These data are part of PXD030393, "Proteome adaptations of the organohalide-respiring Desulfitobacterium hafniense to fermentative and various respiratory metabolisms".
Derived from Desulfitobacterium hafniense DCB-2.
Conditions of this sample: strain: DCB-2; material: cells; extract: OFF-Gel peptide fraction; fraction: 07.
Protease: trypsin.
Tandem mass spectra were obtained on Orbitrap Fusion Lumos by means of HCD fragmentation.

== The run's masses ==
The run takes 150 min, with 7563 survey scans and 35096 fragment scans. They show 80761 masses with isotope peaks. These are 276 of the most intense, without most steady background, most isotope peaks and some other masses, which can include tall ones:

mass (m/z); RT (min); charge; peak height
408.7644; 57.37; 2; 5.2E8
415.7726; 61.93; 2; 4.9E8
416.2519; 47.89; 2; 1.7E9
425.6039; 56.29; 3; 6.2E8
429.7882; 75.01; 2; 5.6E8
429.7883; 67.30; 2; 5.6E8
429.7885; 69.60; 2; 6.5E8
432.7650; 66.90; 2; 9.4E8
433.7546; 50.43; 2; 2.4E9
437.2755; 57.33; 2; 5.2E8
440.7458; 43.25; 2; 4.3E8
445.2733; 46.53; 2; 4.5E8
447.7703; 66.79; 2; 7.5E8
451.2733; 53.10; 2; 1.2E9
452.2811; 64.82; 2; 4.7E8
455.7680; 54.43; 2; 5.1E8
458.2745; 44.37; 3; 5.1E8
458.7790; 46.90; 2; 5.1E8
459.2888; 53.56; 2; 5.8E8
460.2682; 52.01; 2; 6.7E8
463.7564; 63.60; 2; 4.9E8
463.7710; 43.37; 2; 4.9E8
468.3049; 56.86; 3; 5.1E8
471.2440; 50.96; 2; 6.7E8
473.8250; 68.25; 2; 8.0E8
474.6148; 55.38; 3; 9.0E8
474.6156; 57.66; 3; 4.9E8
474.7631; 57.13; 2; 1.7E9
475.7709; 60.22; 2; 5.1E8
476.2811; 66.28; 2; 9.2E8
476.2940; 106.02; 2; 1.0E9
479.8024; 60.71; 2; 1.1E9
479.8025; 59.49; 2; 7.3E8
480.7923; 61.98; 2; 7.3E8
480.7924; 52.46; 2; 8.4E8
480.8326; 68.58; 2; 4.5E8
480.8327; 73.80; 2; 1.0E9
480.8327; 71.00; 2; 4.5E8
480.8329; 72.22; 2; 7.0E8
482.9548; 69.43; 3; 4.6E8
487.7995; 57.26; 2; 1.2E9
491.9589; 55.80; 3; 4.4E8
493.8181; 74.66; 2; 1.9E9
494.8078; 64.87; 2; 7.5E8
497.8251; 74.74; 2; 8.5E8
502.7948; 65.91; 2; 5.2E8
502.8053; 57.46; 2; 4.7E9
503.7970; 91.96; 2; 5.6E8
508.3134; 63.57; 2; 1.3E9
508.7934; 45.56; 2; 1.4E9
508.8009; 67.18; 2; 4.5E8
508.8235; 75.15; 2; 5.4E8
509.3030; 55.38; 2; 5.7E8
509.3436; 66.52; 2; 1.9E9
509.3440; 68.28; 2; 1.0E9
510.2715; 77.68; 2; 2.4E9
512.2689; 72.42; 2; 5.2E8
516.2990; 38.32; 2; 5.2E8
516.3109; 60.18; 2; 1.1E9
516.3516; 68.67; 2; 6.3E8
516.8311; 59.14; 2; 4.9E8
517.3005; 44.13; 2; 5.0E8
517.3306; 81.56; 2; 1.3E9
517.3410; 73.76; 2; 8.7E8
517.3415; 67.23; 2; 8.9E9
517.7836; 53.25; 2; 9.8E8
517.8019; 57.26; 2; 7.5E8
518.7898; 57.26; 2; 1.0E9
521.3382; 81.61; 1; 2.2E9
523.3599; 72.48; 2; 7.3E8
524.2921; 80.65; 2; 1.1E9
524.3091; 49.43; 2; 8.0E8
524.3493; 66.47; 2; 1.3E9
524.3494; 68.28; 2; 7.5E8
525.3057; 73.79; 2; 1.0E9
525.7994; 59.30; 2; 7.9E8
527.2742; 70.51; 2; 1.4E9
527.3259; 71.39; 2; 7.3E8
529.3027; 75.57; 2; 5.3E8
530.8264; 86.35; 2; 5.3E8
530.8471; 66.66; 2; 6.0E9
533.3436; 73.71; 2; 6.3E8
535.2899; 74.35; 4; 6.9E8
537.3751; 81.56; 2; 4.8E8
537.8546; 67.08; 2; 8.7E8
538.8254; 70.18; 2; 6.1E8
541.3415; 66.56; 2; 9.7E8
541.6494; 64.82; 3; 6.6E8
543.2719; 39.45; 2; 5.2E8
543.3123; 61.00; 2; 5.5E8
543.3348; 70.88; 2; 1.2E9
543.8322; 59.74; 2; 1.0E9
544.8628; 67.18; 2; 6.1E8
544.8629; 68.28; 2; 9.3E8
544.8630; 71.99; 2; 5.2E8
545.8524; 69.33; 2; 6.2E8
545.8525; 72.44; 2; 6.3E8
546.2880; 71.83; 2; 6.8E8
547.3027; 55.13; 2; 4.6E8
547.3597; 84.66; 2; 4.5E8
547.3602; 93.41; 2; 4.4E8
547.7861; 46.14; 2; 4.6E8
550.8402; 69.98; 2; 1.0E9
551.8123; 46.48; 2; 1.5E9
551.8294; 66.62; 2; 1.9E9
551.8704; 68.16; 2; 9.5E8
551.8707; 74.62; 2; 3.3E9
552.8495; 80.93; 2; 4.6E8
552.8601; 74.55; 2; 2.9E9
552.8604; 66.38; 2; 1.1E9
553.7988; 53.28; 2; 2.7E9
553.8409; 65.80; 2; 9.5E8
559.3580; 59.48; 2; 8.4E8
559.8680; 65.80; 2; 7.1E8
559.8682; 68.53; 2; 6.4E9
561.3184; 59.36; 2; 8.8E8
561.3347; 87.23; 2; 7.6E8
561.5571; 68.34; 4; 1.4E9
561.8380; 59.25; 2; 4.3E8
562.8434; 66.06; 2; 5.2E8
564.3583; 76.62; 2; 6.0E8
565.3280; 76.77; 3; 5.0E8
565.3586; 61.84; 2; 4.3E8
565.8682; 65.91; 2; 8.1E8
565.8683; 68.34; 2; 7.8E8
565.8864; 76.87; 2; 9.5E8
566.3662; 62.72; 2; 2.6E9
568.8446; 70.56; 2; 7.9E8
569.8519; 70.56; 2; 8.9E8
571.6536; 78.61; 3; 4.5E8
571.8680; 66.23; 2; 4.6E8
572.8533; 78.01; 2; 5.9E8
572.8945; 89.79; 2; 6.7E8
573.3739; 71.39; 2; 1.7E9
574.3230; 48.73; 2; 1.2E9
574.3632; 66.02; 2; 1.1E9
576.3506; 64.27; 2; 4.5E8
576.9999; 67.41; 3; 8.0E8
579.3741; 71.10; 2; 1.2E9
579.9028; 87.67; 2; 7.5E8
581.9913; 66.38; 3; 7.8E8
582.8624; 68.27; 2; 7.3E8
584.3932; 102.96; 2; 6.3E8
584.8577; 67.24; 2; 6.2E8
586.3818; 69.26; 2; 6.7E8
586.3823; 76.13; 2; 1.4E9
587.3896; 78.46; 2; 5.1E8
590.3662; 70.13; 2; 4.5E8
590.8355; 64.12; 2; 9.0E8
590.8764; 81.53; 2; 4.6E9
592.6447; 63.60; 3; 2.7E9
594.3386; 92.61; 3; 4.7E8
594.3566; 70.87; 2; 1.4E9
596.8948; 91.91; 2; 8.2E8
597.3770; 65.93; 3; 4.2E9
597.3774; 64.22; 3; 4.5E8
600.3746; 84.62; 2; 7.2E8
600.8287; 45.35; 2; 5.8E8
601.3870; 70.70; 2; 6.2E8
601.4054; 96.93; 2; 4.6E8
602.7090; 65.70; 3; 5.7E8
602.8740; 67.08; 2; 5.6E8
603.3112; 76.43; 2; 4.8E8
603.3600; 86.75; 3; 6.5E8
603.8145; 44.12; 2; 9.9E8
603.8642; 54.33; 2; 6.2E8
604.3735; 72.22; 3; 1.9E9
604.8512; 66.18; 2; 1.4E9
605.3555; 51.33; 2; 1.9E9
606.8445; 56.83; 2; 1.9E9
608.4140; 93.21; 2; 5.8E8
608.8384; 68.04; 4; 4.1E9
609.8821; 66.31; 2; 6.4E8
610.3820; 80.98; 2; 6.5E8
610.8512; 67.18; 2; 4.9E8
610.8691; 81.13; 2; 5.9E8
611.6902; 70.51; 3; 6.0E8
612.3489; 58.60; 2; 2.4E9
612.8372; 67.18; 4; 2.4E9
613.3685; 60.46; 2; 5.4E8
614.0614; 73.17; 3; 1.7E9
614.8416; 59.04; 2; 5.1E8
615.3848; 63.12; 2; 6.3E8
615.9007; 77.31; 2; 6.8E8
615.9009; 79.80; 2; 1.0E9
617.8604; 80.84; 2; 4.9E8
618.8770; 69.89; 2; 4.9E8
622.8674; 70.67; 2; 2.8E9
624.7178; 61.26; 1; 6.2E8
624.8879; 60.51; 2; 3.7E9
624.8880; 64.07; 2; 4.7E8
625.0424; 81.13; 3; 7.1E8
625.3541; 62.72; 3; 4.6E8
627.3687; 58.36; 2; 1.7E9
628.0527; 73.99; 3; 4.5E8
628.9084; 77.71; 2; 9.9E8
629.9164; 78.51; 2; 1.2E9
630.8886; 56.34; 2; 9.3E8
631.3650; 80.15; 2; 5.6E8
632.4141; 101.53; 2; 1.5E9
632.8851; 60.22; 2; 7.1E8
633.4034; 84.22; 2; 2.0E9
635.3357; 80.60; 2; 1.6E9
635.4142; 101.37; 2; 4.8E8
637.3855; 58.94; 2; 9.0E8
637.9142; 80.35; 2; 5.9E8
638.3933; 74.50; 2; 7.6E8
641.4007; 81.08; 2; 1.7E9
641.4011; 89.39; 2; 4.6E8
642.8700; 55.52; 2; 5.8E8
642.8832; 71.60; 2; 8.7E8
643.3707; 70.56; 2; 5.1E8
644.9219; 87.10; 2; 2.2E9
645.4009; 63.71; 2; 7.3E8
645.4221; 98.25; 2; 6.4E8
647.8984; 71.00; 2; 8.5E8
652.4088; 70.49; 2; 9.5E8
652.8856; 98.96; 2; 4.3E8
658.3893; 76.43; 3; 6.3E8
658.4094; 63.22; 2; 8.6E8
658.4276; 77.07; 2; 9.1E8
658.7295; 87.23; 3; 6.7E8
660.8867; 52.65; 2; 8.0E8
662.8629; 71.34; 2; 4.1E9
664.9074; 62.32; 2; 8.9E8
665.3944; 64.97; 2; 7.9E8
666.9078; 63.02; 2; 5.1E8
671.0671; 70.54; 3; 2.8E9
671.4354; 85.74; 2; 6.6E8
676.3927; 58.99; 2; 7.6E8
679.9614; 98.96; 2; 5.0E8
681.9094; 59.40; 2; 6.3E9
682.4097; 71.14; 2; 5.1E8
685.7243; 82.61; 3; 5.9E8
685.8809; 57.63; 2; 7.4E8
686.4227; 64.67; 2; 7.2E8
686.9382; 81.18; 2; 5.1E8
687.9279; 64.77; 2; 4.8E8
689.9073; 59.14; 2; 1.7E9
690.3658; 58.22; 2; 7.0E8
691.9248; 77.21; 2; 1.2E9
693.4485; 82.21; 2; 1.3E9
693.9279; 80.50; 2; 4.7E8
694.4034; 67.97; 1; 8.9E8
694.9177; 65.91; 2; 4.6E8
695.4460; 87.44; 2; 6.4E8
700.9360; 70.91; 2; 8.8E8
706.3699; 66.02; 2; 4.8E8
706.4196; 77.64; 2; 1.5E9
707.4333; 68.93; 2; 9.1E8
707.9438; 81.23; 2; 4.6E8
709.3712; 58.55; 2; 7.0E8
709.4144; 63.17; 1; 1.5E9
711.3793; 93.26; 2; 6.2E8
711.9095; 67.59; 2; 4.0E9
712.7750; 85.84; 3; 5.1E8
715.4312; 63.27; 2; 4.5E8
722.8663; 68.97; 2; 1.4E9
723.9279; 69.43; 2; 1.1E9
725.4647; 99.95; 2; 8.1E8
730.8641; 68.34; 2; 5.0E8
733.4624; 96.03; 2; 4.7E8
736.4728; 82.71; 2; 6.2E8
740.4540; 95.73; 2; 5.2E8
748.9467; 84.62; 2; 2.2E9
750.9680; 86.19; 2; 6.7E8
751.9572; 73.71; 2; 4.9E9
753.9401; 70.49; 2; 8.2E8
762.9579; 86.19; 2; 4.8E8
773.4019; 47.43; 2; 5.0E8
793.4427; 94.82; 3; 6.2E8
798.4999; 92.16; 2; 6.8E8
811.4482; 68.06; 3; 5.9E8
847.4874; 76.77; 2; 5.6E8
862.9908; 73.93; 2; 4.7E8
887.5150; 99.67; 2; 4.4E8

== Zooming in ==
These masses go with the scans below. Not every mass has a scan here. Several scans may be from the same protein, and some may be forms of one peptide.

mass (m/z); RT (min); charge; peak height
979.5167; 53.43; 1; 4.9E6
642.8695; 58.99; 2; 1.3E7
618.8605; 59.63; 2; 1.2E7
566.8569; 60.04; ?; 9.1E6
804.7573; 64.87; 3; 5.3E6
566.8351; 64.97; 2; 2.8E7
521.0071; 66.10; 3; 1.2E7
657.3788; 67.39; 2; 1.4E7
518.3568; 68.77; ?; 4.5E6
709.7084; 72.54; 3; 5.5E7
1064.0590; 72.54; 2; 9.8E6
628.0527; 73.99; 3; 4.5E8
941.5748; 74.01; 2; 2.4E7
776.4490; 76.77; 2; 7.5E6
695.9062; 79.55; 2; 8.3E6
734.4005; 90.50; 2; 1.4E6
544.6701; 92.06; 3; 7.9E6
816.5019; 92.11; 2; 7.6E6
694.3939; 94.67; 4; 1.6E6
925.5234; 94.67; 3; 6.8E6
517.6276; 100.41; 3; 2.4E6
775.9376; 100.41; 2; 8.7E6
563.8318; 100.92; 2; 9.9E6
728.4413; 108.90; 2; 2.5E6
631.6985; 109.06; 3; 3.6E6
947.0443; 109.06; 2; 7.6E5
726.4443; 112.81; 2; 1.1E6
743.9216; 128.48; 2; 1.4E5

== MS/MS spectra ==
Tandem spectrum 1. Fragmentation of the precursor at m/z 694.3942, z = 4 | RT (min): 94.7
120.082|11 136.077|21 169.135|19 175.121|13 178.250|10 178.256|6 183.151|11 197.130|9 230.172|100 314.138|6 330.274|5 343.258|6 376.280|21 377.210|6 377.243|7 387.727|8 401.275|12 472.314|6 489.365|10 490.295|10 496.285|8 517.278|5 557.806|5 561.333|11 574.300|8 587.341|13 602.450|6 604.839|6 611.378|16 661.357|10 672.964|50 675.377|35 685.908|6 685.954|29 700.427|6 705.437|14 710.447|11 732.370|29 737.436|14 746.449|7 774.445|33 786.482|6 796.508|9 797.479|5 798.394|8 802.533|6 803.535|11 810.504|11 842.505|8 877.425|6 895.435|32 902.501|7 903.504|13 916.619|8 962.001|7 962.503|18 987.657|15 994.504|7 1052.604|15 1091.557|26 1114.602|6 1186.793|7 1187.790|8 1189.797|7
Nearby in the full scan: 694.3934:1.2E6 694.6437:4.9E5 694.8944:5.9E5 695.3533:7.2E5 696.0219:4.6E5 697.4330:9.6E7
Interpretation: [TMT6plex]-M[Oxidation]IANVLNDK[TMT6plex]PLPVYGTGENVR [almost certain]
Fragment annotation: 136.077 Imm-Y; 175.121 y1; 230.172 cleaved tag; 377.210 b1; 490.295 b2; 517.278 y4; 561.333 b3; 574.300 y5; 587.341 internal NDK[TMT6plex]; 611.378 b4-CH4SO; 675.377 b4; 700.427 internal LNDK[TMT6plex]; 710.447 b5-CH4SO; 732.370 y7; 737.436 b9++; 746.449 a5; 774.445 b5; 842.505 b11++; 877.425 y8-H2O; 895.435 y8; 994.504 y9; 1052.604 b8-CH4SO; 1091.557 y10

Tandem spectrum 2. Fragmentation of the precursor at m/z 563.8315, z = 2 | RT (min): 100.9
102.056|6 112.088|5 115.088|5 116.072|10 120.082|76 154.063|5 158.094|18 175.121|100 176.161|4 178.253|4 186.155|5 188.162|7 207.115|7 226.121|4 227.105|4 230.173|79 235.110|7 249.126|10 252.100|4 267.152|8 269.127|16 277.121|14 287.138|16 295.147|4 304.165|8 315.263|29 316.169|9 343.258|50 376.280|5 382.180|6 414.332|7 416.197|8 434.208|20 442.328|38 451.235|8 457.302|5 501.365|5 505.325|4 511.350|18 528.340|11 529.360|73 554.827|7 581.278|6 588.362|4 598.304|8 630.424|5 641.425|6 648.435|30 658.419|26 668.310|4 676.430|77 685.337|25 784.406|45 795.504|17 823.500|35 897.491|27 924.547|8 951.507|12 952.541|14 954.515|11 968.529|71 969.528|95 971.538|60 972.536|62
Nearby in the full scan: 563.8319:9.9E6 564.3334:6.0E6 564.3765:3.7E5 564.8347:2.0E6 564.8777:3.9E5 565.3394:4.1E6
Interpretation: [TMT6plex]-LVSFFER [almost certain]
Fragment annotation: 102.056 Imm-E; 112.088 Imm-R-NH3; 120.082 Imm-F; 158.094 y1-NH3; 175.121 y1; 207.115 internal SF-CO; 230.173 cleaved tag; 235.110 internal SF; 249.126 internal FE-CO; 267.152 internal FF-CO; 277.121 internal FE; 287.138 y2-NH3; 295.147 internal FF; 304.165 y2; 315.263 a1; 343.258 b1; 382.180 internal SFF; 414.332 a2; 434.208 y3-NH3; 442.328 b2; 451.235 y3; 501.365 a3; 511.350 b3-H2O; 529.360 b3; 554.827 prec-H2O++; 581.278 y4-NH3; 598.304 y4; 648.435 a4; 658.419 b4-H2O; 668.310 y5-NH3; 676.430 b4; 685.337 y5; 784.406 y6; 795.504 a5; 823.500 b5; 924.547 a6; 952.541 b6

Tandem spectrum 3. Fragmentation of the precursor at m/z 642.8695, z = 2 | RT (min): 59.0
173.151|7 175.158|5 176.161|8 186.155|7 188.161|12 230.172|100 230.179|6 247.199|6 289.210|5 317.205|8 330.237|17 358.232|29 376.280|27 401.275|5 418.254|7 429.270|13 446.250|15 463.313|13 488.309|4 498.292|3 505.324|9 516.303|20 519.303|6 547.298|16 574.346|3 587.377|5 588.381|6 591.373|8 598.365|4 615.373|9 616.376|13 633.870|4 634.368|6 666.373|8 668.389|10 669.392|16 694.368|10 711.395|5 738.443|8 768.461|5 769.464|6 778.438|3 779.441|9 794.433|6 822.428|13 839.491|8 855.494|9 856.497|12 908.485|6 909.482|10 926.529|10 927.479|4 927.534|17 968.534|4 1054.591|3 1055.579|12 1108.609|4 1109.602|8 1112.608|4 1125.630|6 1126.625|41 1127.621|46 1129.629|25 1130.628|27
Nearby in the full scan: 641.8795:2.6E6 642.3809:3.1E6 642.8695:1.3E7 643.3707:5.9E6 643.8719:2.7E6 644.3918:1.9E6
Interpretation: [TMT6plex]-SETFQSK[TMT6plex] [almost certain]
Fragment annotation: 230.172 cleaved tag; 289.210 a1; 317.205 b1; 376.280 y1; 418.254 a2; 446.250 b2; 463.313 y2; 519.303 a3; 547.298 b3; 574.346 y3-NH3; 591.373 y3; 633.870 prec-H2O++; 634.368 prec-H2O++ iso1; 666.373 a4; 694.368 b4; 738.443 y4; 794.433 a5; 822.428 b5; 839.491 y5; 968.534 y6
Apparently also in the isolation window: [TMT6plex]-QASVYEK[TMT6plex] (2+), giving 429.270 b2; 505.324 y2; 516.303 b3; 615.373 b4; 668.389 y3; 778.438 b5

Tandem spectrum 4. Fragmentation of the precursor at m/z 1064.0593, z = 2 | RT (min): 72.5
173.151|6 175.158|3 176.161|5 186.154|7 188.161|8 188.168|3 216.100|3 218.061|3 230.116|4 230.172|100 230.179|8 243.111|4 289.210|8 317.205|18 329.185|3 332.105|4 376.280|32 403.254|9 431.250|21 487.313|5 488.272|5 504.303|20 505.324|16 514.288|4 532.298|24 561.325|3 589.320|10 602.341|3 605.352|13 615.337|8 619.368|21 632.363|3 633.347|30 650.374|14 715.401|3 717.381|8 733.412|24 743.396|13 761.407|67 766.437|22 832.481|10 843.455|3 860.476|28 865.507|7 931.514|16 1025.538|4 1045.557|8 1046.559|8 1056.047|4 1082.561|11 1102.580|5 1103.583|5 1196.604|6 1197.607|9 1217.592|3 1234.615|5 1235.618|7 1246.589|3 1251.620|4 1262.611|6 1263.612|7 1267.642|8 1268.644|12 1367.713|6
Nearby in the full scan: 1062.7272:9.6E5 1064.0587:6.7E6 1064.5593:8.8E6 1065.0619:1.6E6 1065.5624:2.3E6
Interpretation: [TMT6plex]-SNTTQVANGC[Carbamidomethyl]VFNEK[TMT6plex] [almost certain]
Fragment annotation: 216.100 internal NT; 218.061 internal GC[Carbamidomethyl]; 230.116 internal TQ; 230.172 cleaved tag; 243.111 internal ANG; 289.210 a1; 317.205 b1; 329.185 internal TQV; 332.105 internal NGC[Carbamidomethyl]; 376.280 y1; 403.254 a2; 431.250 b2; 487.313 y2-H2O; 504.303 a3; 505.324 y2; 514.288 b3-H2O; 532.298 b3; 602.341 y3-NH3; 605.352 a4; 615.337 b4-H2O; 619.368 y3; 633.347 b4; 733.412 a5; 743.396 b5-H2O; 761.407 b5; 766.437 y4; 832.481 a6; 843.455 b6-NH3; 860.476 b6; 865.507 y5; 931.514 b7; 1025.538 y6; 1045.557 b8; 1046.559 b8 iso1; 1082.561 y7; 1102.580 b9; 1103.583 b9 iso1; 1196.604 y8; 1197.607 y8 iso1; 1234.615 a10; 1235.618 a10 iso1; 1262.611 b10; 1263.612 b10 iso1; 1267.642 y9; 1268.644 y9 iso1

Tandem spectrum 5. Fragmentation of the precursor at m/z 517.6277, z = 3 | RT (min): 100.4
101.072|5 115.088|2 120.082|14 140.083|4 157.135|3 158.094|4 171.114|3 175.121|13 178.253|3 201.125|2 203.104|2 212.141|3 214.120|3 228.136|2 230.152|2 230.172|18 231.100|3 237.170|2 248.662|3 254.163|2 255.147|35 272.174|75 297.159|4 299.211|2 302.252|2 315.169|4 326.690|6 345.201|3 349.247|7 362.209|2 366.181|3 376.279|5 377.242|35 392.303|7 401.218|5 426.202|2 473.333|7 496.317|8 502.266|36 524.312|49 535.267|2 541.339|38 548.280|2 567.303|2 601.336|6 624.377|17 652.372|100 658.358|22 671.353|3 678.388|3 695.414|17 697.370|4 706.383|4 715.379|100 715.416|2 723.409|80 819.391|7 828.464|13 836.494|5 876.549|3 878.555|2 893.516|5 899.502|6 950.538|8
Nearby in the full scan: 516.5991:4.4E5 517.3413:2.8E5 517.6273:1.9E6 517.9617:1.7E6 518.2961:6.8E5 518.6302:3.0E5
Interpretation: [TMT6plex]-FFQALGGVTEPR [almost certain]
Fragment annotation: 101.072 Imm-Q; 120.082 Imm-F; 158.094 y1-NH3; 171.114 internal LG; 175.121 y1; 201.125 internal VT; 203.104 internal TE-CO; 214.120 internal GGV; 228.136 internal LGG; 230.172 cleaved tag; 231.100 internal TE; 254.163 y2-H2O; 255.147 y2-NH3; 272.174 y2; 315.169 internal GGVT; 349.247 a1; 377.242 b1; 401.218 y3; 496.317 a2; 502.266 y4; 524.312 b2; 601.336 y5; 624.377 a3; 652.372 b3; 658.358 y6; 695.414 a4; 697.370 y7-H2O; 706.383 b4-NH3; 715.379 y7; 723.409 b4; 828.464 y8; 836.494 b5; 893.516 b6; 899.502 y9; 950.538 b7

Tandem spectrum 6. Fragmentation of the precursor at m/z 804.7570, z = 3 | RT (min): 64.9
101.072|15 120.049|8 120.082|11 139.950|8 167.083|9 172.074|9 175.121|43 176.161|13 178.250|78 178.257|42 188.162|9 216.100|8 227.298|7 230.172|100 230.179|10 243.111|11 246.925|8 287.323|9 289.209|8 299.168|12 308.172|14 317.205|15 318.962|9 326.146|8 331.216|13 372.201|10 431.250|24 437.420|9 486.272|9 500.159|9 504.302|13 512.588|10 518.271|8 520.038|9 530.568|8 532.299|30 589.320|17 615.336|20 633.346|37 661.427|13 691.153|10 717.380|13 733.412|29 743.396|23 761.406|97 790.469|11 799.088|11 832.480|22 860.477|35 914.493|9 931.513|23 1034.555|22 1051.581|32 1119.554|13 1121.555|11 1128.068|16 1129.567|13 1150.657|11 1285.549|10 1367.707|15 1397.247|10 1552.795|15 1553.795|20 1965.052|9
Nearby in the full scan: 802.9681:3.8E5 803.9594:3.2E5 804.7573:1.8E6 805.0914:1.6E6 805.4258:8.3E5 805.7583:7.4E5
Against scan 4, the neutral mass is about 285.15 Da heavier. Recurring here: that scan's b1, b2, b3, b4, b5, b6 and b7. Moved by the same mass: that scan's y1 to 661.427 (y3 here), y2 to 790.469 (y4 here), y4 to 1051.581 (y6 here), y5 to 1150.657 (y7 here), y7 to 1367.707 (y9 here).
Interpretation: [TMT6plex]-SNTTQVANGC[Carbamidomethyl]VFNEK[TMT6plex]ER [almost certain]
Fragment annotation: 101.072 Imm-Q; 120.082 Imm-F; 172.074 internal NG; 175.121 y1; 216.100 internal NT; 230.172 cleaved tag; 243.111 internal ANG; 289.209 a1; 317.205 b1; 331.216 y3++; 431.250 b2; 504.302 a3; 532.299 b3; 615.336 b4-H2O; 633.346 b4; 661.427 y3; 733.412 a5; 743.396 b5-H2O; 761.406 b5; 790.469 y4; 799.088 prec-NH3+++; 832.480 a6; 860.477 b6; 914.493 b7-NH3; 931.513 b7; 1034.555 y6-NH3; 1051.581 y6; 1150.657 y7; 1367.707 y9; 1552.795 y11; 1553.795 y11 iso1

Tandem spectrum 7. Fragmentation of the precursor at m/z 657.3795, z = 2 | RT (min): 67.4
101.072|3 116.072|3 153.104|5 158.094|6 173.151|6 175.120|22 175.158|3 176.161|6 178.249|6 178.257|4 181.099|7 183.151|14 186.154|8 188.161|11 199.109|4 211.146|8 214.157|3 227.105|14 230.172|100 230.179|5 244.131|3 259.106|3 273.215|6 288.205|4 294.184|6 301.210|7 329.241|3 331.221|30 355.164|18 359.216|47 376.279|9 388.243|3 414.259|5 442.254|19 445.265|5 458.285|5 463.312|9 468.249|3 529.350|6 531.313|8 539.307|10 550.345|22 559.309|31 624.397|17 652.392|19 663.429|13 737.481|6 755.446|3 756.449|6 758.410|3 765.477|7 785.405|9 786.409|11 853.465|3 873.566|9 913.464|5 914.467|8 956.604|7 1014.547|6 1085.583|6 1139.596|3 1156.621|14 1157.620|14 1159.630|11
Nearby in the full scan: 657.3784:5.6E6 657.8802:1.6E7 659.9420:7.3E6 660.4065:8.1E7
Interpretation: [TMT6plex]-ASGNPEQILR [almost certain]
Fragment annotation: 101.072 Imm-Q; 158.094 y1-NH3; 175.120 y1; 230.172 cleaved tag; 273.215 a1; 288.205 y2; 301.210 b1; 388.243 b2; 445.265 b3; 529.350 y4; 531.313 a4; 559.309 b4; 755.446 y6; 785.405 b6; 913.464 b7

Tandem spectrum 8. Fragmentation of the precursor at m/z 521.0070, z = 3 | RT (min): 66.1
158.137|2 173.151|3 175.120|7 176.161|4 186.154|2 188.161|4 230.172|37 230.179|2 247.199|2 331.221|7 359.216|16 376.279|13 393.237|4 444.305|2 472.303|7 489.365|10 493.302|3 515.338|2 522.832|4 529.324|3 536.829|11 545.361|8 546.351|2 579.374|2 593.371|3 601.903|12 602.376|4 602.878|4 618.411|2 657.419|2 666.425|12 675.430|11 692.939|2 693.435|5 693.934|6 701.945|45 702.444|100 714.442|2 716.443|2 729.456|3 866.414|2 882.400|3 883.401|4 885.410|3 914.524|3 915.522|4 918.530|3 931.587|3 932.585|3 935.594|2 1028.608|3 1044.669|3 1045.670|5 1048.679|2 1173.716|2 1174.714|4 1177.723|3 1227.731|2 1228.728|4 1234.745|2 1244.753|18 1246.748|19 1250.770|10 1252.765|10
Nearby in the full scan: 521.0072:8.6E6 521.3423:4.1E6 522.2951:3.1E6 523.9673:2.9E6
Interpretation: [TMT6plex]-ELGK[TMT6plex]GEIK[TMT6plex] [almost certain]
Fragment annotation: 230.172 cleaved tag; 331.221 a1; 359.216 b1; 376.279 y1; 444.305 a2; 472.303 b2; 489.365 y2; 529.324 b3; 536.829 b6++; 545.361 y6++; 593.371 b7++; 601.903 y7++; 618.411 y3; 657.419 y4-H2O; 675.430 y4

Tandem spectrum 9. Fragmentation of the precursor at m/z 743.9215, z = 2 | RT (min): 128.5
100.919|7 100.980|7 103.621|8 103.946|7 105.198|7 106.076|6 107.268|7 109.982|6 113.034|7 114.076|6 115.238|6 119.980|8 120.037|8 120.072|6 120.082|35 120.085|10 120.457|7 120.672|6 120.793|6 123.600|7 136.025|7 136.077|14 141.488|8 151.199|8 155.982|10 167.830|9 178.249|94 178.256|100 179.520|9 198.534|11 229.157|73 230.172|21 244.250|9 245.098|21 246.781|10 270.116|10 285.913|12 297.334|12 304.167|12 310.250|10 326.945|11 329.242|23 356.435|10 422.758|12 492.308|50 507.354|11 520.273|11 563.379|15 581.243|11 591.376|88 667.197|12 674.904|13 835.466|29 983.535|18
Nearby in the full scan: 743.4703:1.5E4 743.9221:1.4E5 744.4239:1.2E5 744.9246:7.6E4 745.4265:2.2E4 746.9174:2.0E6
Interpretation: [TMT6plex]-VYVPM[Oxidation]FIYPL [highly likely]; or [TMT6plex]-VYVP[Oxidation]MFIYPL [less likely]
These differ only in where the modification sits.
Fragment annotation for the first candidate: 120.082 Imm-F; 136.077 Imm-Y; 229.157 y2; 230.172 cleaved tag; 329.242 b1; 492.308 b2; 563.379 a3; 591.376 b3; 835.466 b5

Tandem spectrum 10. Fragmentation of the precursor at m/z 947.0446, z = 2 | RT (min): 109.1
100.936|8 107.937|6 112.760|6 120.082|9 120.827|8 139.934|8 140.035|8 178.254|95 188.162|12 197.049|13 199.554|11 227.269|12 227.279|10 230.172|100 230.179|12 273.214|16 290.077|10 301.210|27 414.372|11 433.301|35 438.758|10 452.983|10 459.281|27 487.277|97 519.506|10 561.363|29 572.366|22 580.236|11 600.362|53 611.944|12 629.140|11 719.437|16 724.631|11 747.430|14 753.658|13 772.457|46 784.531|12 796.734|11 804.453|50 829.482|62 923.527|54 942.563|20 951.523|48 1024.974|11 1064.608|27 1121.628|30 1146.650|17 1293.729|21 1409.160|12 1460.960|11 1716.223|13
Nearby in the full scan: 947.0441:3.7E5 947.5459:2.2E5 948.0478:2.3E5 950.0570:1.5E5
Interpretation: [TMT6plex]-AGEIFGFLGPNGAGK[TMT6plex] [almost certain]
Fragment annotation: 120.082 Imm-F; 230.172 cleaved tag; 273.214 a1; 301.210 b1; 433.301 y2; 459.281 a3; 487.277 b3; 561.363 y4; 572.366 a4; 600.362 b4; 719.437 a5; 747.430 b5; 772.457 y6; 804.453 b6; 829.482 y7; 923.527 a7; 942.563 y8; 951.523 b7; 1064.608 b8; 1121.628 b9; 1146.650 y10; 1293.729 y11

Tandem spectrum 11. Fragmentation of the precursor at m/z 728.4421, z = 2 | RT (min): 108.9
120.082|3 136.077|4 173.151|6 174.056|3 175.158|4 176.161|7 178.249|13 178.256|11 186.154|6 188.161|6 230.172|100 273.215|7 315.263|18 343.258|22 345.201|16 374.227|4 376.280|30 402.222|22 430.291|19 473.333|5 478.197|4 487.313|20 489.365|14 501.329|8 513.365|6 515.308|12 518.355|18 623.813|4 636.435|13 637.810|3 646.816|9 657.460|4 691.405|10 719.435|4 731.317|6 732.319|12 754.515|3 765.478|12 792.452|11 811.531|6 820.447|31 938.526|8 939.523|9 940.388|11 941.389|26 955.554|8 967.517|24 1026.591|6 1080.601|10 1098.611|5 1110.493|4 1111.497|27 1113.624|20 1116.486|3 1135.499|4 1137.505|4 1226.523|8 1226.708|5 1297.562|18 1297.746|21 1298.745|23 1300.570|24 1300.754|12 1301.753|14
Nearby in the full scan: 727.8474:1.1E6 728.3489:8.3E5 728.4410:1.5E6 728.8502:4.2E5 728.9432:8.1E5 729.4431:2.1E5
Interpretation: [TMT6plex]-LSAW[Trp->Kynurenin]EFLK[TMT6plex] [highly likely]
Fragment annotation: 120.082 Imm-F; 230.172 cleaved tag; 315.263 a1; 343.258 b1; 376.280 y1; 430.291 b2; 473.333 a3; 478.197 internal SAW[Trp->Kynurenin]E; 489.365 y2; 501.329 b3; 636.435 y3; 691.405 b4; 719.435 prec-H2O++; 765.478 y4; 792.452 a5; 820.447 b5; 938.526 y5-NH3; 939.523 a6; 955.554 y5; 967.517 b6; 1026.591 y6; 1080.601 b7; 1113.624 y7

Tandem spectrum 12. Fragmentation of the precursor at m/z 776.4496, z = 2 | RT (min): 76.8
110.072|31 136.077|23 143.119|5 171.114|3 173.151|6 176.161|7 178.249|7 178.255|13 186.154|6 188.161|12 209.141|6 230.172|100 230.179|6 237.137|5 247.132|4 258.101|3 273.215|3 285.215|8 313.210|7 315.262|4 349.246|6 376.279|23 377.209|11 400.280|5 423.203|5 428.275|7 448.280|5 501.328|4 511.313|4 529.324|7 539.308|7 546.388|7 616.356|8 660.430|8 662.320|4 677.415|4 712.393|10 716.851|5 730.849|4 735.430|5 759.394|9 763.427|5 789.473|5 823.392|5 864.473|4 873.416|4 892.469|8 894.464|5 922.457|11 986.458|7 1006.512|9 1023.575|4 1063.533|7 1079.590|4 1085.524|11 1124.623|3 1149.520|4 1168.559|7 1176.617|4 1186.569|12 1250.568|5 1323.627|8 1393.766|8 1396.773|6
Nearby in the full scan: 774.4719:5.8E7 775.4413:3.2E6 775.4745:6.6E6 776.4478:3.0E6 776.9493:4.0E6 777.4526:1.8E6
Interpretation: [TMT6plex]-PTTSFENGIK[TMT6plex] [almost certain]
Fragment annotation: 230.172 cleaved tag; 376.279 y1; 400.280 a2; 428.275 b2; 501.328 a3; 511.313 b3-H2O; 529.324 b3; 546.388 y3; 616.356 b4; 660.430 y4; 735.430 a5; 763.427 b5; 789.473 y5; 864.473 a6; 892.469 b6; 1006.512 b7; 1023.575 y7; 1063.533 b8; 1124.623 y8; 1176.617 b9

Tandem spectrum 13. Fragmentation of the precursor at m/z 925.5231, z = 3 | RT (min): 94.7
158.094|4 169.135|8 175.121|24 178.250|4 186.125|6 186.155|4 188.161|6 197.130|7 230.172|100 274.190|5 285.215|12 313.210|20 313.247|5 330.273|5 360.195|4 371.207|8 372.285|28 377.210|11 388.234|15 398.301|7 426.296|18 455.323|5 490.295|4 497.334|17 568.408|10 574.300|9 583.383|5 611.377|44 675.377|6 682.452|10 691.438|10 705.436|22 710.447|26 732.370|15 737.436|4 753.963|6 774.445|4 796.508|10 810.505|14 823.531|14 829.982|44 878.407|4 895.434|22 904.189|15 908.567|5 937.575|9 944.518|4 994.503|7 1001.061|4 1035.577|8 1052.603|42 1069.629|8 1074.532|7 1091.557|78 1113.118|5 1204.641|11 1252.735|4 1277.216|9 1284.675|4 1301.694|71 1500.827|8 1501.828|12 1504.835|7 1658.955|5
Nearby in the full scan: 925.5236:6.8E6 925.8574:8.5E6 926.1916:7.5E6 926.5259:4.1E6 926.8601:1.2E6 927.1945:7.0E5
Same neutral mass as scan 1, at another charge and at about the same time. Recurring here: scan 1's b5, b9++, y1, y5, y7, y8, y9 and y10.
Interpretation: [TMT6plex]-M[Oxidation]IANVLNDK[TMT6plex]PLPVYGTGENVR [almost certain]
Fragment annotation: 158.094 y1-NH3; 175.121 y1; 230.172 cleaved tag; 274.190 y2; 360.195 internal PVY; 371.207 y3-NH3; 377.210 b1; 388.234 y3; 426.296 b2-CH4SO; 490.295 b2; 497.334 b3-CH4SO; 568.408 internal K[TMT6plex]PL; 574.300 y5; 611.377 b4-CH4SO; 675.377 b4; 710.447 b5-CH4SO; 732.370 y7; 737.436 b9++; 774.445 b5; 823.531 b6-CH4SO; 829.982 y13++; 878.407 y8-NH3; 895.434 y8; 904.189 prec-CH4SO+++; 937.575 b7-CH4SO; 944.518 y15++; 994.503 y9; 1001.061 y16++; 1052.603 b8-CH4SO; 1074.532 y10-NH3; 1091.557 y10; 1204.641 y11; 1284.675 y12-NH3; 1301.694 y12; 1658.955 y13

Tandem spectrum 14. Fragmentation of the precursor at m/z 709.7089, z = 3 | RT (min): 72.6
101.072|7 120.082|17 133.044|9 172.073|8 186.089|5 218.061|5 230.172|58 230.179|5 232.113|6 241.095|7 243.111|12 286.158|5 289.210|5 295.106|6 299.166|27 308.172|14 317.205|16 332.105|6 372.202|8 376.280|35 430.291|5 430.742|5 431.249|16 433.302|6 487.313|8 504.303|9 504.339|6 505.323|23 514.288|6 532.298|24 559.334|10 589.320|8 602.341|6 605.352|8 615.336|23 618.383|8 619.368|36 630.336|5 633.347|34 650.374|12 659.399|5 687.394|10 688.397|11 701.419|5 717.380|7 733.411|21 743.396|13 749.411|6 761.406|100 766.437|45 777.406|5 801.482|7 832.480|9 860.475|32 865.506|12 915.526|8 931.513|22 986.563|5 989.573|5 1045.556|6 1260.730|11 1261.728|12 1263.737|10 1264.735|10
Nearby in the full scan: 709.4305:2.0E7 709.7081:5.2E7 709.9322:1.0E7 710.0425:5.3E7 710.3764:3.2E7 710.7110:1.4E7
Same neutral mass as scan 4, at another charge and at about the same time. Recurring here: scan 4's b6, b7, b8, y1, y2, y3, y4 and y5.
Interpretation: [TMT6plex]-SNTTQVANGC[Carbamidomethyl]VFNEK[TMT6plex] [almost certain]
Fragment annotation: 101.072 Imm-Q; 120.082 Imm-F; 133.044 Imm-C(cam); 172.073 internal NG; 186.089 internal AN; 218.061 internal GC[Carbamidomethyl]; 230.172 cleaved tag; 243.111 internal ANG; 289.210 a1; 317.205 b1; 332.105 internal NGC[Carbamidomethyl]; 376.280 y1; 431.249 b2; 487.313 y2-H2O; 504.303 a3; 505.323 y2; 514.288 b3-H2O; 532.298 b3; 602.341 y3-NH3; 605.352 a4; 615.336 b4-H2O; 619.368 y3; 633.347 b4; 733.411 a5; 743.396 b5-H2O; 749.411 y4-NH3; 761.406 b5; 766.437 y4; 832.480 a6; 860.475 b6; 865.506 y5; 931.513 b7; 1045.556 b8

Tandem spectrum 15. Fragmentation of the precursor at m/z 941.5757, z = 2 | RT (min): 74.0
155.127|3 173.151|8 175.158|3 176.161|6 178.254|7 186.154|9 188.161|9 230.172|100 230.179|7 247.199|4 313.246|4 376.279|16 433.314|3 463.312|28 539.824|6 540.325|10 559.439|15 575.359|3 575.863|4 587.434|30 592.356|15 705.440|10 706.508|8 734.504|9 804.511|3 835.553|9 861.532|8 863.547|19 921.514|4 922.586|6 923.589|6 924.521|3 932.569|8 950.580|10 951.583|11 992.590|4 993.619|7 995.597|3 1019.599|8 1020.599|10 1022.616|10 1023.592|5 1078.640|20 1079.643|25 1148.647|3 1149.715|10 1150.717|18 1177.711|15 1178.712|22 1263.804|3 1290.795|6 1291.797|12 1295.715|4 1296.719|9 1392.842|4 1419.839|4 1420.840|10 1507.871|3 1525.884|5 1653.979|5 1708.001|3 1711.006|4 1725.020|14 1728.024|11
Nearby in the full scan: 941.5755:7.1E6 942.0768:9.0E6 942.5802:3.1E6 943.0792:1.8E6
Interpretation: [TMT6plex]-K[TMT6plex]FESAGVIESK[TMT6plex] [almost certain]
Fragment annotation: 230.172 cleaved tag; 376.279 y1; 463.312 y2; 539.824 b6++; 559.439 a1; 587.434 b1; 592.356 y3; 705.440 y4; 706.508 a2; 734.504 b2; 804.511 y5; 835.553 a3; 861.532 y6; 863.547 b3; 922.586 a4; 923.589 a4 iso1; 932.569 y7; 950.580 b4; 951.583 b4 iso1; 1019.599 y8; 1020.599 y8 iso1; 1078.640 b6; 1079.643 b6 iso1; 1148.647 y9; 1149.715 a7; 1177.711 b7; 1290.795 b8; 1295.715 y10; 1419.839 b9

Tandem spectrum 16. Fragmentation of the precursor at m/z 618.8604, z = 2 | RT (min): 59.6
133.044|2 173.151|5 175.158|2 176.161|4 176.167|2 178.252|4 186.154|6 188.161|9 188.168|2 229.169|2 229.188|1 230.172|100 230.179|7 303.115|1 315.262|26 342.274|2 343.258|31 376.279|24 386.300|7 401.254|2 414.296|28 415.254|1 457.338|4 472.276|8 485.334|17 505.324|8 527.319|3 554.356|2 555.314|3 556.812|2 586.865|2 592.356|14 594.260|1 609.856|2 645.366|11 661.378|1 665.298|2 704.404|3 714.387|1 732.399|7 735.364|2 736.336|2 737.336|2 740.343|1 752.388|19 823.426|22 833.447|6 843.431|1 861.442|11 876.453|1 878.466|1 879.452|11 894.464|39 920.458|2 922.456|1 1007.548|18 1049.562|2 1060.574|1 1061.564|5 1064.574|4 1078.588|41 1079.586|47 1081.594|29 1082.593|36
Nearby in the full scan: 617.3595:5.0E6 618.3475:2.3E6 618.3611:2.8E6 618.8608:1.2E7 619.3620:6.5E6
Interpretation: [TMT6plex]-LAAC[Carbamidomethyl]SEK[TMT6plex] [almost certain]
Fragment annotation: 133.044 Imm-C(cam); 230.172 cleaved tag; 303.115 internal AAC[Carbamidomethyl]; 315.262 a1; 343.258 b1; 376.279 y1; 386.300 a2; 414.296 b2; 457.338 a3; 485.334 b3; 505.324 y2; 592.356 y3; 609.856 prec-H2O++; 645.366 b4; 704.404 a5; 714.387 b5-H2O; 732.399 b5; 735.364 y4-NH3; 752.388 y4; 823.426 y5; 833.447 a6; 843.431 b6-H2O; 861.442 b6; 876.453 y6-H2O; 894.464 y6

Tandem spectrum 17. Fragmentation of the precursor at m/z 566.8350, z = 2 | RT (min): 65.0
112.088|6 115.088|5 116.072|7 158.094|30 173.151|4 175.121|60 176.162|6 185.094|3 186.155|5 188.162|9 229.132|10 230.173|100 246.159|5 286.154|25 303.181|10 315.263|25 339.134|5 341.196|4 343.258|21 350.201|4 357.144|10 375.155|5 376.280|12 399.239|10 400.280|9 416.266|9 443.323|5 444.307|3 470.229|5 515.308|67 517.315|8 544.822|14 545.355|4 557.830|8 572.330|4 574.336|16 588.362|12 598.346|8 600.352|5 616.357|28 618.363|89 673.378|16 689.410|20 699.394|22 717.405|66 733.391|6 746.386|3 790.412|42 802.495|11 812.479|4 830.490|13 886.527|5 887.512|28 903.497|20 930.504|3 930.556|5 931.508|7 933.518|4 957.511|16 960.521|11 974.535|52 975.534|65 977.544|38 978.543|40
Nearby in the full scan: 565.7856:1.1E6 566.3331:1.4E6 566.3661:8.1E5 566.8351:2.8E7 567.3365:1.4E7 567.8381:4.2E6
Interpretation: [TMT6plex]-IGDTTIGAR [almost certain]
Fragment annotation: 112.088 Imm-R-NH3; 158.094 y1-NH3; 175.121 y1; 229.132 y2-NH3; 230.173 cleaved tag; 246.159 y2; 286.154 y3-NH3; 303.181 y3; 315.263 a1; 343.258 b1; 375.155 internal GDTT; 399.239 y4-NH3; 400.280 b2; 416.266 y4; 515.308 b3; 517.315 y5; 557.830 prec-H2O++; 588.362 a4; 598.346 b4-H2O; 600.352 y6-H2O; 616.357 b4; 618.363 y6; 689.410 a5; 699.394 b5-H2O; 717.405 b5; 733.391 y7; 790.412 y8; 802.495 a6; 812.479 b6-H2O; 830.490 b6; 887.512 b7

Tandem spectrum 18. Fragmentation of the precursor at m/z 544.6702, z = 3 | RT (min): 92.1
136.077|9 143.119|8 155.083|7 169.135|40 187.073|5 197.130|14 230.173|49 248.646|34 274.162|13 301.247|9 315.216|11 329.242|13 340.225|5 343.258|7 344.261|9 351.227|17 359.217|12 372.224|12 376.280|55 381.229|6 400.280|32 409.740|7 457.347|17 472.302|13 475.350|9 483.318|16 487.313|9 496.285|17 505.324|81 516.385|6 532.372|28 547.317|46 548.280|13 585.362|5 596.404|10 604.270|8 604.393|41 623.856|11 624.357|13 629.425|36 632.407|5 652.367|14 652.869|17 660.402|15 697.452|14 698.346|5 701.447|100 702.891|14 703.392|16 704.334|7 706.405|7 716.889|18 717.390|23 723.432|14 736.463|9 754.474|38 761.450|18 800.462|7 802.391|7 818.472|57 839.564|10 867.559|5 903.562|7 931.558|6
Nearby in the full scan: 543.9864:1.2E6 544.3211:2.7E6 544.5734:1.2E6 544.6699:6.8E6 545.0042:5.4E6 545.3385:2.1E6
Interpretation: [TMT6plex]-VAM[Oxidation]LTGIPVEK[TMT6plex] [almost certain]
Fragment annotation: 169.135 internal PV-CO; 197.130 internal PV; 230.173 cleaved tag; 301.247 a1; 329.242 b1; 351.227 y4++; 376.280 y1; 400.280 b2; 483.318 b3-CH4SO; 487.313 y2-H2O; 505.324 y2; 547.317 b3; 596.404 b4-CH4SO; 604.393 y3; 632.407 a4; 660.402 b4; 697.452 b5-CH4SO; 701.447 y4; 754.474 b6-CH4SO; 761.450 b5; 800.462 b6-H2O; 818.472 b6; 867.559 b7-CH4SO; 903.562 a7; 931.558 b7

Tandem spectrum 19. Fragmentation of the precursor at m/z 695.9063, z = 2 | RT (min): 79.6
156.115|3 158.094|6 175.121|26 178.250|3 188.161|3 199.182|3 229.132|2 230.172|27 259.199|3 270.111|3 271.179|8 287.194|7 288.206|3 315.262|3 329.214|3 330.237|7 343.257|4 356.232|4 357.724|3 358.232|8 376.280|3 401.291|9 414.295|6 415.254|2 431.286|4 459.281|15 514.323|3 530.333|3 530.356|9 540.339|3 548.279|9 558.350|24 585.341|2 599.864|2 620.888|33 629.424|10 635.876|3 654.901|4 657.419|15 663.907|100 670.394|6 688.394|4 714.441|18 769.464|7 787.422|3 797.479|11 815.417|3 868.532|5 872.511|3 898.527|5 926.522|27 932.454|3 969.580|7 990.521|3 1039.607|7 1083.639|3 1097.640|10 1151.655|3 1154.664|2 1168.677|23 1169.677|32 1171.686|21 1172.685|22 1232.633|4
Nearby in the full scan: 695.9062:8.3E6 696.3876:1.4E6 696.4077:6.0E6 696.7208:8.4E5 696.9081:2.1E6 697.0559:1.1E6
Interpretation: [TMT6plex]-GATVVGM[Oxidation]EILR [almost certain]
Fragment annotation: 158.094 y1-NH3; 175.121 y1; 230.172 cleaved tag; 259.199 a1; 271.179 y2-NH3; 287.194 b1; 288.206 y2; 330.237 a2; 358.232 b2; 401.291 y3; 431.286 a3; 459.281 b3; 530.333 y4; 530.356 a4; 540.339 b4-H2O; 558.350 b4; 629.424 a5; 657.419 b5; 663.907 prec-CH4SO++; 670.394 y6-CH4SO; 714.441 b6; 769.464 y7-CH4SO; 797.479 b7-CH4SO; 868.532 y8-CH4SO; 926.522 b8-CH4SO; 969.580 y9-CH4SO; 990.521 b8; 1039.607 b9-CH4SO

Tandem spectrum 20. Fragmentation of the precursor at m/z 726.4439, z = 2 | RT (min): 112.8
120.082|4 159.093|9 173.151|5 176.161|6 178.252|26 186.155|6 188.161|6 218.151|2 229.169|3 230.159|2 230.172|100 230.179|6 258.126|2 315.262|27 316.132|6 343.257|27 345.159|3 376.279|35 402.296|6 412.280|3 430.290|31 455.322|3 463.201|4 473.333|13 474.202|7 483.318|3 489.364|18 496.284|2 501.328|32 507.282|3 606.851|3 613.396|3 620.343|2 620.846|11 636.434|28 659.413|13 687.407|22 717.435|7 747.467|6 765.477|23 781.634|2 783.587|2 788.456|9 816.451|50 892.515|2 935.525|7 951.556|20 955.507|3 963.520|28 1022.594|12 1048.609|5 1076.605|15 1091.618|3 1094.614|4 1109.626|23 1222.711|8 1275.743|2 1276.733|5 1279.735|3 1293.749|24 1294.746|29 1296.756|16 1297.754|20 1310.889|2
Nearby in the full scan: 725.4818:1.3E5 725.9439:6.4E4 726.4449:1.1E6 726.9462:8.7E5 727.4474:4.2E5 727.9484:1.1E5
Relative to scan 11, the neutral mass is about 4.00 Da lighter. The peaks in common include that scan's b1, b2, b3, y1, y2, y3 and y4. Shifted by that mass: that scan's b4 to 687.407, b5 to 816.451, b6 to 963.520, b7 to 1076.605, y5 to 951.556.
Interpretation: [TMT6plex]-LSAWEFLK[TMT6plex] [almost certain]
Fragment annotation: 120.082 Imm-F; 159.093 Imm-W; 230.172 cleaved tag; 258.126 internal AW; 315.262 a1; 316.132 internal WE; 343.257 b1; 345.159 internal SAW; 376.279 y1; 402.296 a2; 412.280 b2-H2O; 430.290 b2; 463.201 internal WEF; 473.333 a3; 474.202 internal SAWE; 483.318 b3-H2O; 489.364 y2; 501.328 b3; 636.434 y3; 659.413 a4; 687.407 b4; 717.435 prec-H2O++; 747.467 y4-H2O; 765.477 y4; 788.456 a5; 816.451 b5; 935.525 a6; 951.556 y5; 963.520 b6; 1022.594 y6; 1048.609 a7; 1076.605 b7; 1091.618 y7-H2O; 1109.626 y7

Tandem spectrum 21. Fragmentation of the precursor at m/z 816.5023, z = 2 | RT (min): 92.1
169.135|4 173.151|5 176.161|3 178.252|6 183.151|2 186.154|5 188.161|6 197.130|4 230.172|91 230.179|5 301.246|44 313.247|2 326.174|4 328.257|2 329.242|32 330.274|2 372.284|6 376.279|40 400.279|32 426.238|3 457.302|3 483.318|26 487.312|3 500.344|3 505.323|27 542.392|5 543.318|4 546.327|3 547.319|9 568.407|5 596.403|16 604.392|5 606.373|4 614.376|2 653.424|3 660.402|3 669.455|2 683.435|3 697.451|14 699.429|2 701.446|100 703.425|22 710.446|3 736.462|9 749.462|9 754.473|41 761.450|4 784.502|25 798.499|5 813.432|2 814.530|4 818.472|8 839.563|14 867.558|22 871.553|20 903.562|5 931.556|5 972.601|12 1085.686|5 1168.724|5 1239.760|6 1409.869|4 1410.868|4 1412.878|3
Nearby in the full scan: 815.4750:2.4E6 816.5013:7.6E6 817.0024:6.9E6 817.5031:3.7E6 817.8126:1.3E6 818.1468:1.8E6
Same neutral mass as scan 18, at another charge and at about the same time. Shared peaks include scan 18's b4, b5, b6, b7, y1, y2, y3 and y4.
Interpretation: [TMT6plex]-VAM[Oxidation]LTGIPVEK[TMT6plex] [almost certain]
Fragment annotation: 169.135 internal PV-CO; 197.130 internal PV; 230.172 cleaved tag; 301.246 a1; 326.174 internal PVE; 329.242 b1; 372.284 a2; 376.279 y1; 400.279 b2; 483.318 b3-CH4SO; 487.312 y2-H2O; 505.323 y2; 547.319 b3; 596.403 b4-CH4SO; 604.392 y3; 660.402 b4; 683.435 y4-H2O; 697.451 b5-CH4SO; 701.446 y4; 754.473 b6-CH4SO; 761.450 b5; 784.502 prec-CH4SO++; 814.530 y5; 818.472 b6; 867.558 b7-CH4SO; 871.553 y6; 903.562 a7; 931.556 b7; 972.601 y7; 1085.686 y8; 1168.724 y9-CH4SO; 1239.760 y10-CH4SO

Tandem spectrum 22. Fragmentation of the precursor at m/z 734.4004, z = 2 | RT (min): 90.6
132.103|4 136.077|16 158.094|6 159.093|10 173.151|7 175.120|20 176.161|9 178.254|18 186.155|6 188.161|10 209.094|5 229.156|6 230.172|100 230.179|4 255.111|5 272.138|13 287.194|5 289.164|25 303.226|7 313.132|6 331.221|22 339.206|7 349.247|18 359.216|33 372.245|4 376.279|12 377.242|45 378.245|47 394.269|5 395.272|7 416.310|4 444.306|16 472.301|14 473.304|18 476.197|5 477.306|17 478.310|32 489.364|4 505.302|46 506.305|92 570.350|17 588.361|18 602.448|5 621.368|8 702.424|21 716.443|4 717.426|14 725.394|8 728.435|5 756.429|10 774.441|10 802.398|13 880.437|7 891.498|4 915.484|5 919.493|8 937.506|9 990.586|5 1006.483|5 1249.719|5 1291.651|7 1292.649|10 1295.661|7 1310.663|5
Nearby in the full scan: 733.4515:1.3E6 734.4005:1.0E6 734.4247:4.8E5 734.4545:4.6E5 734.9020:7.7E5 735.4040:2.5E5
Interpretation: no peptide assigned

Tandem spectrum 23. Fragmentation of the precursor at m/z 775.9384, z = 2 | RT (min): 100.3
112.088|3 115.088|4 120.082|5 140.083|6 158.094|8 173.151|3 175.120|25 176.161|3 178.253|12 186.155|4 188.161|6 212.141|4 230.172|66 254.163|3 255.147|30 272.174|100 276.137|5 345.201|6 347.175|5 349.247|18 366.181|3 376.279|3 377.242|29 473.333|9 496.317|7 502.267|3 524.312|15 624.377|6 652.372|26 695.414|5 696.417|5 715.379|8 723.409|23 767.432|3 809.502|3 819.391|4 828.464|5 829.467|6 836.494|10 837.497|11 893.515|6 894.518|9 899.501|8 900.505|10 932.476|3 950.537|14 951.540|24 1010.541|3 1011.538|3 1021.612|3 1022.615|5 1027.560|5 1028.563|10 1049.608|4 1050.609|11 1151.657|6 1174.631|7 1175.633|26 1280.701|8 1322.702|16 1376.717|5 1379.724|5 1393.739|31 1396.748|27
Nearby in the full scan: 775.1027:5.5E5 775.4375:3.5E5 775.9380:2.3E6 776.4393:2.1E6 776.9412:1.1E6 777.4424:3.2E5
Same neutral mass as scan 5, in a different charge state and at about the same time. Recurring here: that scan's b6, b7, y1, y2, y4, y7, y8 and y9.
Interpretation: [TMT6plex]-FFQALGGVTEPR [almost certain]
Fragment annotation: 112.088 Imm-R-NH3; 120.082 Imm-F; 158.094 y1-NH3; 175.120 y1; 230.172 cleaved tag; 254.163 y2-H2O; 255.147 y2-NH3; 272.174 y2; 276.137 internal FQ; 347.175 internal FQA; 349.247 a1; 377.242 b1; 496.317 a2; 502.267 y4; 524.312 b2; 624.377 a3; 652.372 b3; 695.414 a4; 715.379 y7; 723.409 b4; 828.464 y8; 836.494 b5; 893.515 b6; 899.501 y9; 950.537 b7; 1010.541 y10-NH3; 1011.538 y10-NH3 iso1; 1021.612 a8; 1027.560 y10; 1049.608 b8; 1174.631 y11

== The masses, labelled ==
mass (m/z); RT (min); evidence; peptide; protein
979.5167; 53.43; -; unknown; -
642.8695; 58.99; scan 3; [TMT6plex]-SETFQSK[TMT6plex]; DNA topoisomerase (ATP-hydrolyzing) (B8FW90)
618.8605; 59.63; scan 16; [TMT6plex]-LAAC[Carbamidomethyl]SEK[TMT6plex]; DNA topoisomerase (ATP-hydrolyzing) (B8FW90)
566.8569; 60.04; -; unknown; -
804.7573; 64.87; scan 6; [TMT6plex]-SNTTQVANGC[Carbamidomethyl]VFNEK[TMT6plex]ER; codY
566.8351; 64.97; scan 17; [TMT6plex]-IGDTTIGAR; Phospho-2-dehydro-3-deoxyheptonate aldolase (B8G0Z6)
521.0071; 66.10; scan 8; [TMT6plex]-ELGK[TMT6plex]GEIK[TMT6plex]; dTDP-glucose 4,6-dehydratase (B8FVR9)
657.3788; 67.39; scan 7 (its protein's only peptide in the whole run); [TMT6plex]-ASGNPEQILR; GTP cyclohydrolase 1 type 2 homolog (B8FTX9) (rests on one peptide)
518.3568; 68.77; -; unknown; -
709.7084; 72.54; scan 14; [TMT6plex]-SNTTQVANGC[Carbamidomethyl]VFNEK[TMT6plex]; codY
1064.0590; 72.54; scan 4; [TMT6plex]-SNTTQVANGC[Carbamidomethyl]VFNEK[TMT6plex]; codY
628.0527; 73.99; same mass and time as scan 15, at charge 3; [TMT6plex]-K[TMT6plex]FESAGVIESK[TMT6plex]; codY
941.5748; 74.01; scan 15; [TMT6plex]-K[TMT6plex]FESAGVIESK[TMT6plex]; codY
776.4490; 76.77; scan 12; [TMT6plex]-PTTSFENGIK[TMT6plex]; dTDP-glucose 4,6-dehydratase (B8FVR9)
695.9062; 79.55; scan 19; [TMT6plex]-GATVVGM[Oxidation]EILR; codY
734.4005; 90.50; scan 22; unknown; -
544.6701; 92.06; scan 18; [TMT6plex]-VAM[Oxidation]LTGIPVEK[TMT6plex]; Trimethylamine-N-oxide reductase (Cytochrome c) (B8G0H6)
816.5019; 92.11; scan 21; [TMT6plex]-VAM[Oxidation]LTGIPVEK[TMT6plex]; Trimethylamine-N-oxide reductase (Cytochrome c) (B8G0H6)
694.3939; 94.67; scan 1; [TMT6plex]-M[Oxidation]IANVLNDK[TMT6plex]PLPVYGTGENVR; dTDP-glucose 4,6-dehydratase (B8FVR9)
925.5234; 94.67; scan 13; [TMT6plex]-M[Oxidation]IANVLNDK[TMT6plex]PLPVYGTGENVR; dTDP-glucose 4,6-dehydratase (B8FVR9)
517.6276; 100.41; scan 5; [TMT6plex]-FFQALGGVTEPR; Trimethylamine-N-oxide reductase (Cytochrome c) (B8G0H6)
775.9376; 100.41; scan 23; [TMT6plex]-FFQALGGVTEPR; Trimethylamine-N-oxide reductase (Cytochrome c) (B8G0H6)
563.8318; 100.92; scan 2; [TMT6plex]-LVSFFER; Transport permease protein (B8FVR7)
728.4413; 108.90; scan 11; [TMT6plex]-LSAW[Trp->Kynurenin]EFLK[TMT6plex]; ABC transporter related (B8FV75)
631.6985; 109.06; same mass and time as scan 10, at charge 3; [TMT6plex]-AGEIFGFLGPNGAGK[TMT6plex]; ABC transporter related (B8FV75)
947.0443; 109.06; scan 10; [TMT6plex]-AGEIFGFLGPNGAGK[TMT6plex]; ABC transporter related (B8FV75)
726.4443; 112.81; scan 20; [TMT6plex]-LSAWEFLK[TMT6plex]; ABC transporter related (B8FV75)
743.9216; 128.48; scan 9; [TMT6plex]-VYVPM[Oxidation]FIYPL (site uncertain); Transport permease protein (B8FVR7)

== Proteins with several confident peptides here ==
- Scans 1, 8, 12 and 13: 3 peptides of dTDP-glucose 4,6-dehydratase (Dhaf_4468, B8FVR9). These scans cover residues 197-217, 262-269 and 296-305 of its 337 residues.
- Scans 2 and 9: 2 peptides of Transport permease protein (Dhaf_4466, B8FVR7). These scans cover residues 224-230 and 318-327 of its 478 residues.
- Scans 3 and 16: 2 peptides of DNA topoisomerase (ATP-hydrolyzing) (Dhaf_2676, B8FW90). These scans cover residues 217-223 and 412-418 of its 638 residues.
- Scans 4, 6, 14, 15 and 19: 4 peptides of Global transcriptional regulator CodY (codY, B8FRG7). These scans cover residues 89-105, 148-158 and 225-235 of its 262 residues.
- Scans 5, 18, 21 and 23: 2 peptides of Trimethylamine-N-oxide reductase (Cytochrome c) (Dhaf_4918, B8G0H6). These scans cover residues 118-129 and 259-269 of its 668 residues.
- Scans 10, 11 and 20: 2 peptides of ABC transporter related (Dhaf_2557, B8FV75). These scans cover residues 30-44 and 93-100 of its 259 residues.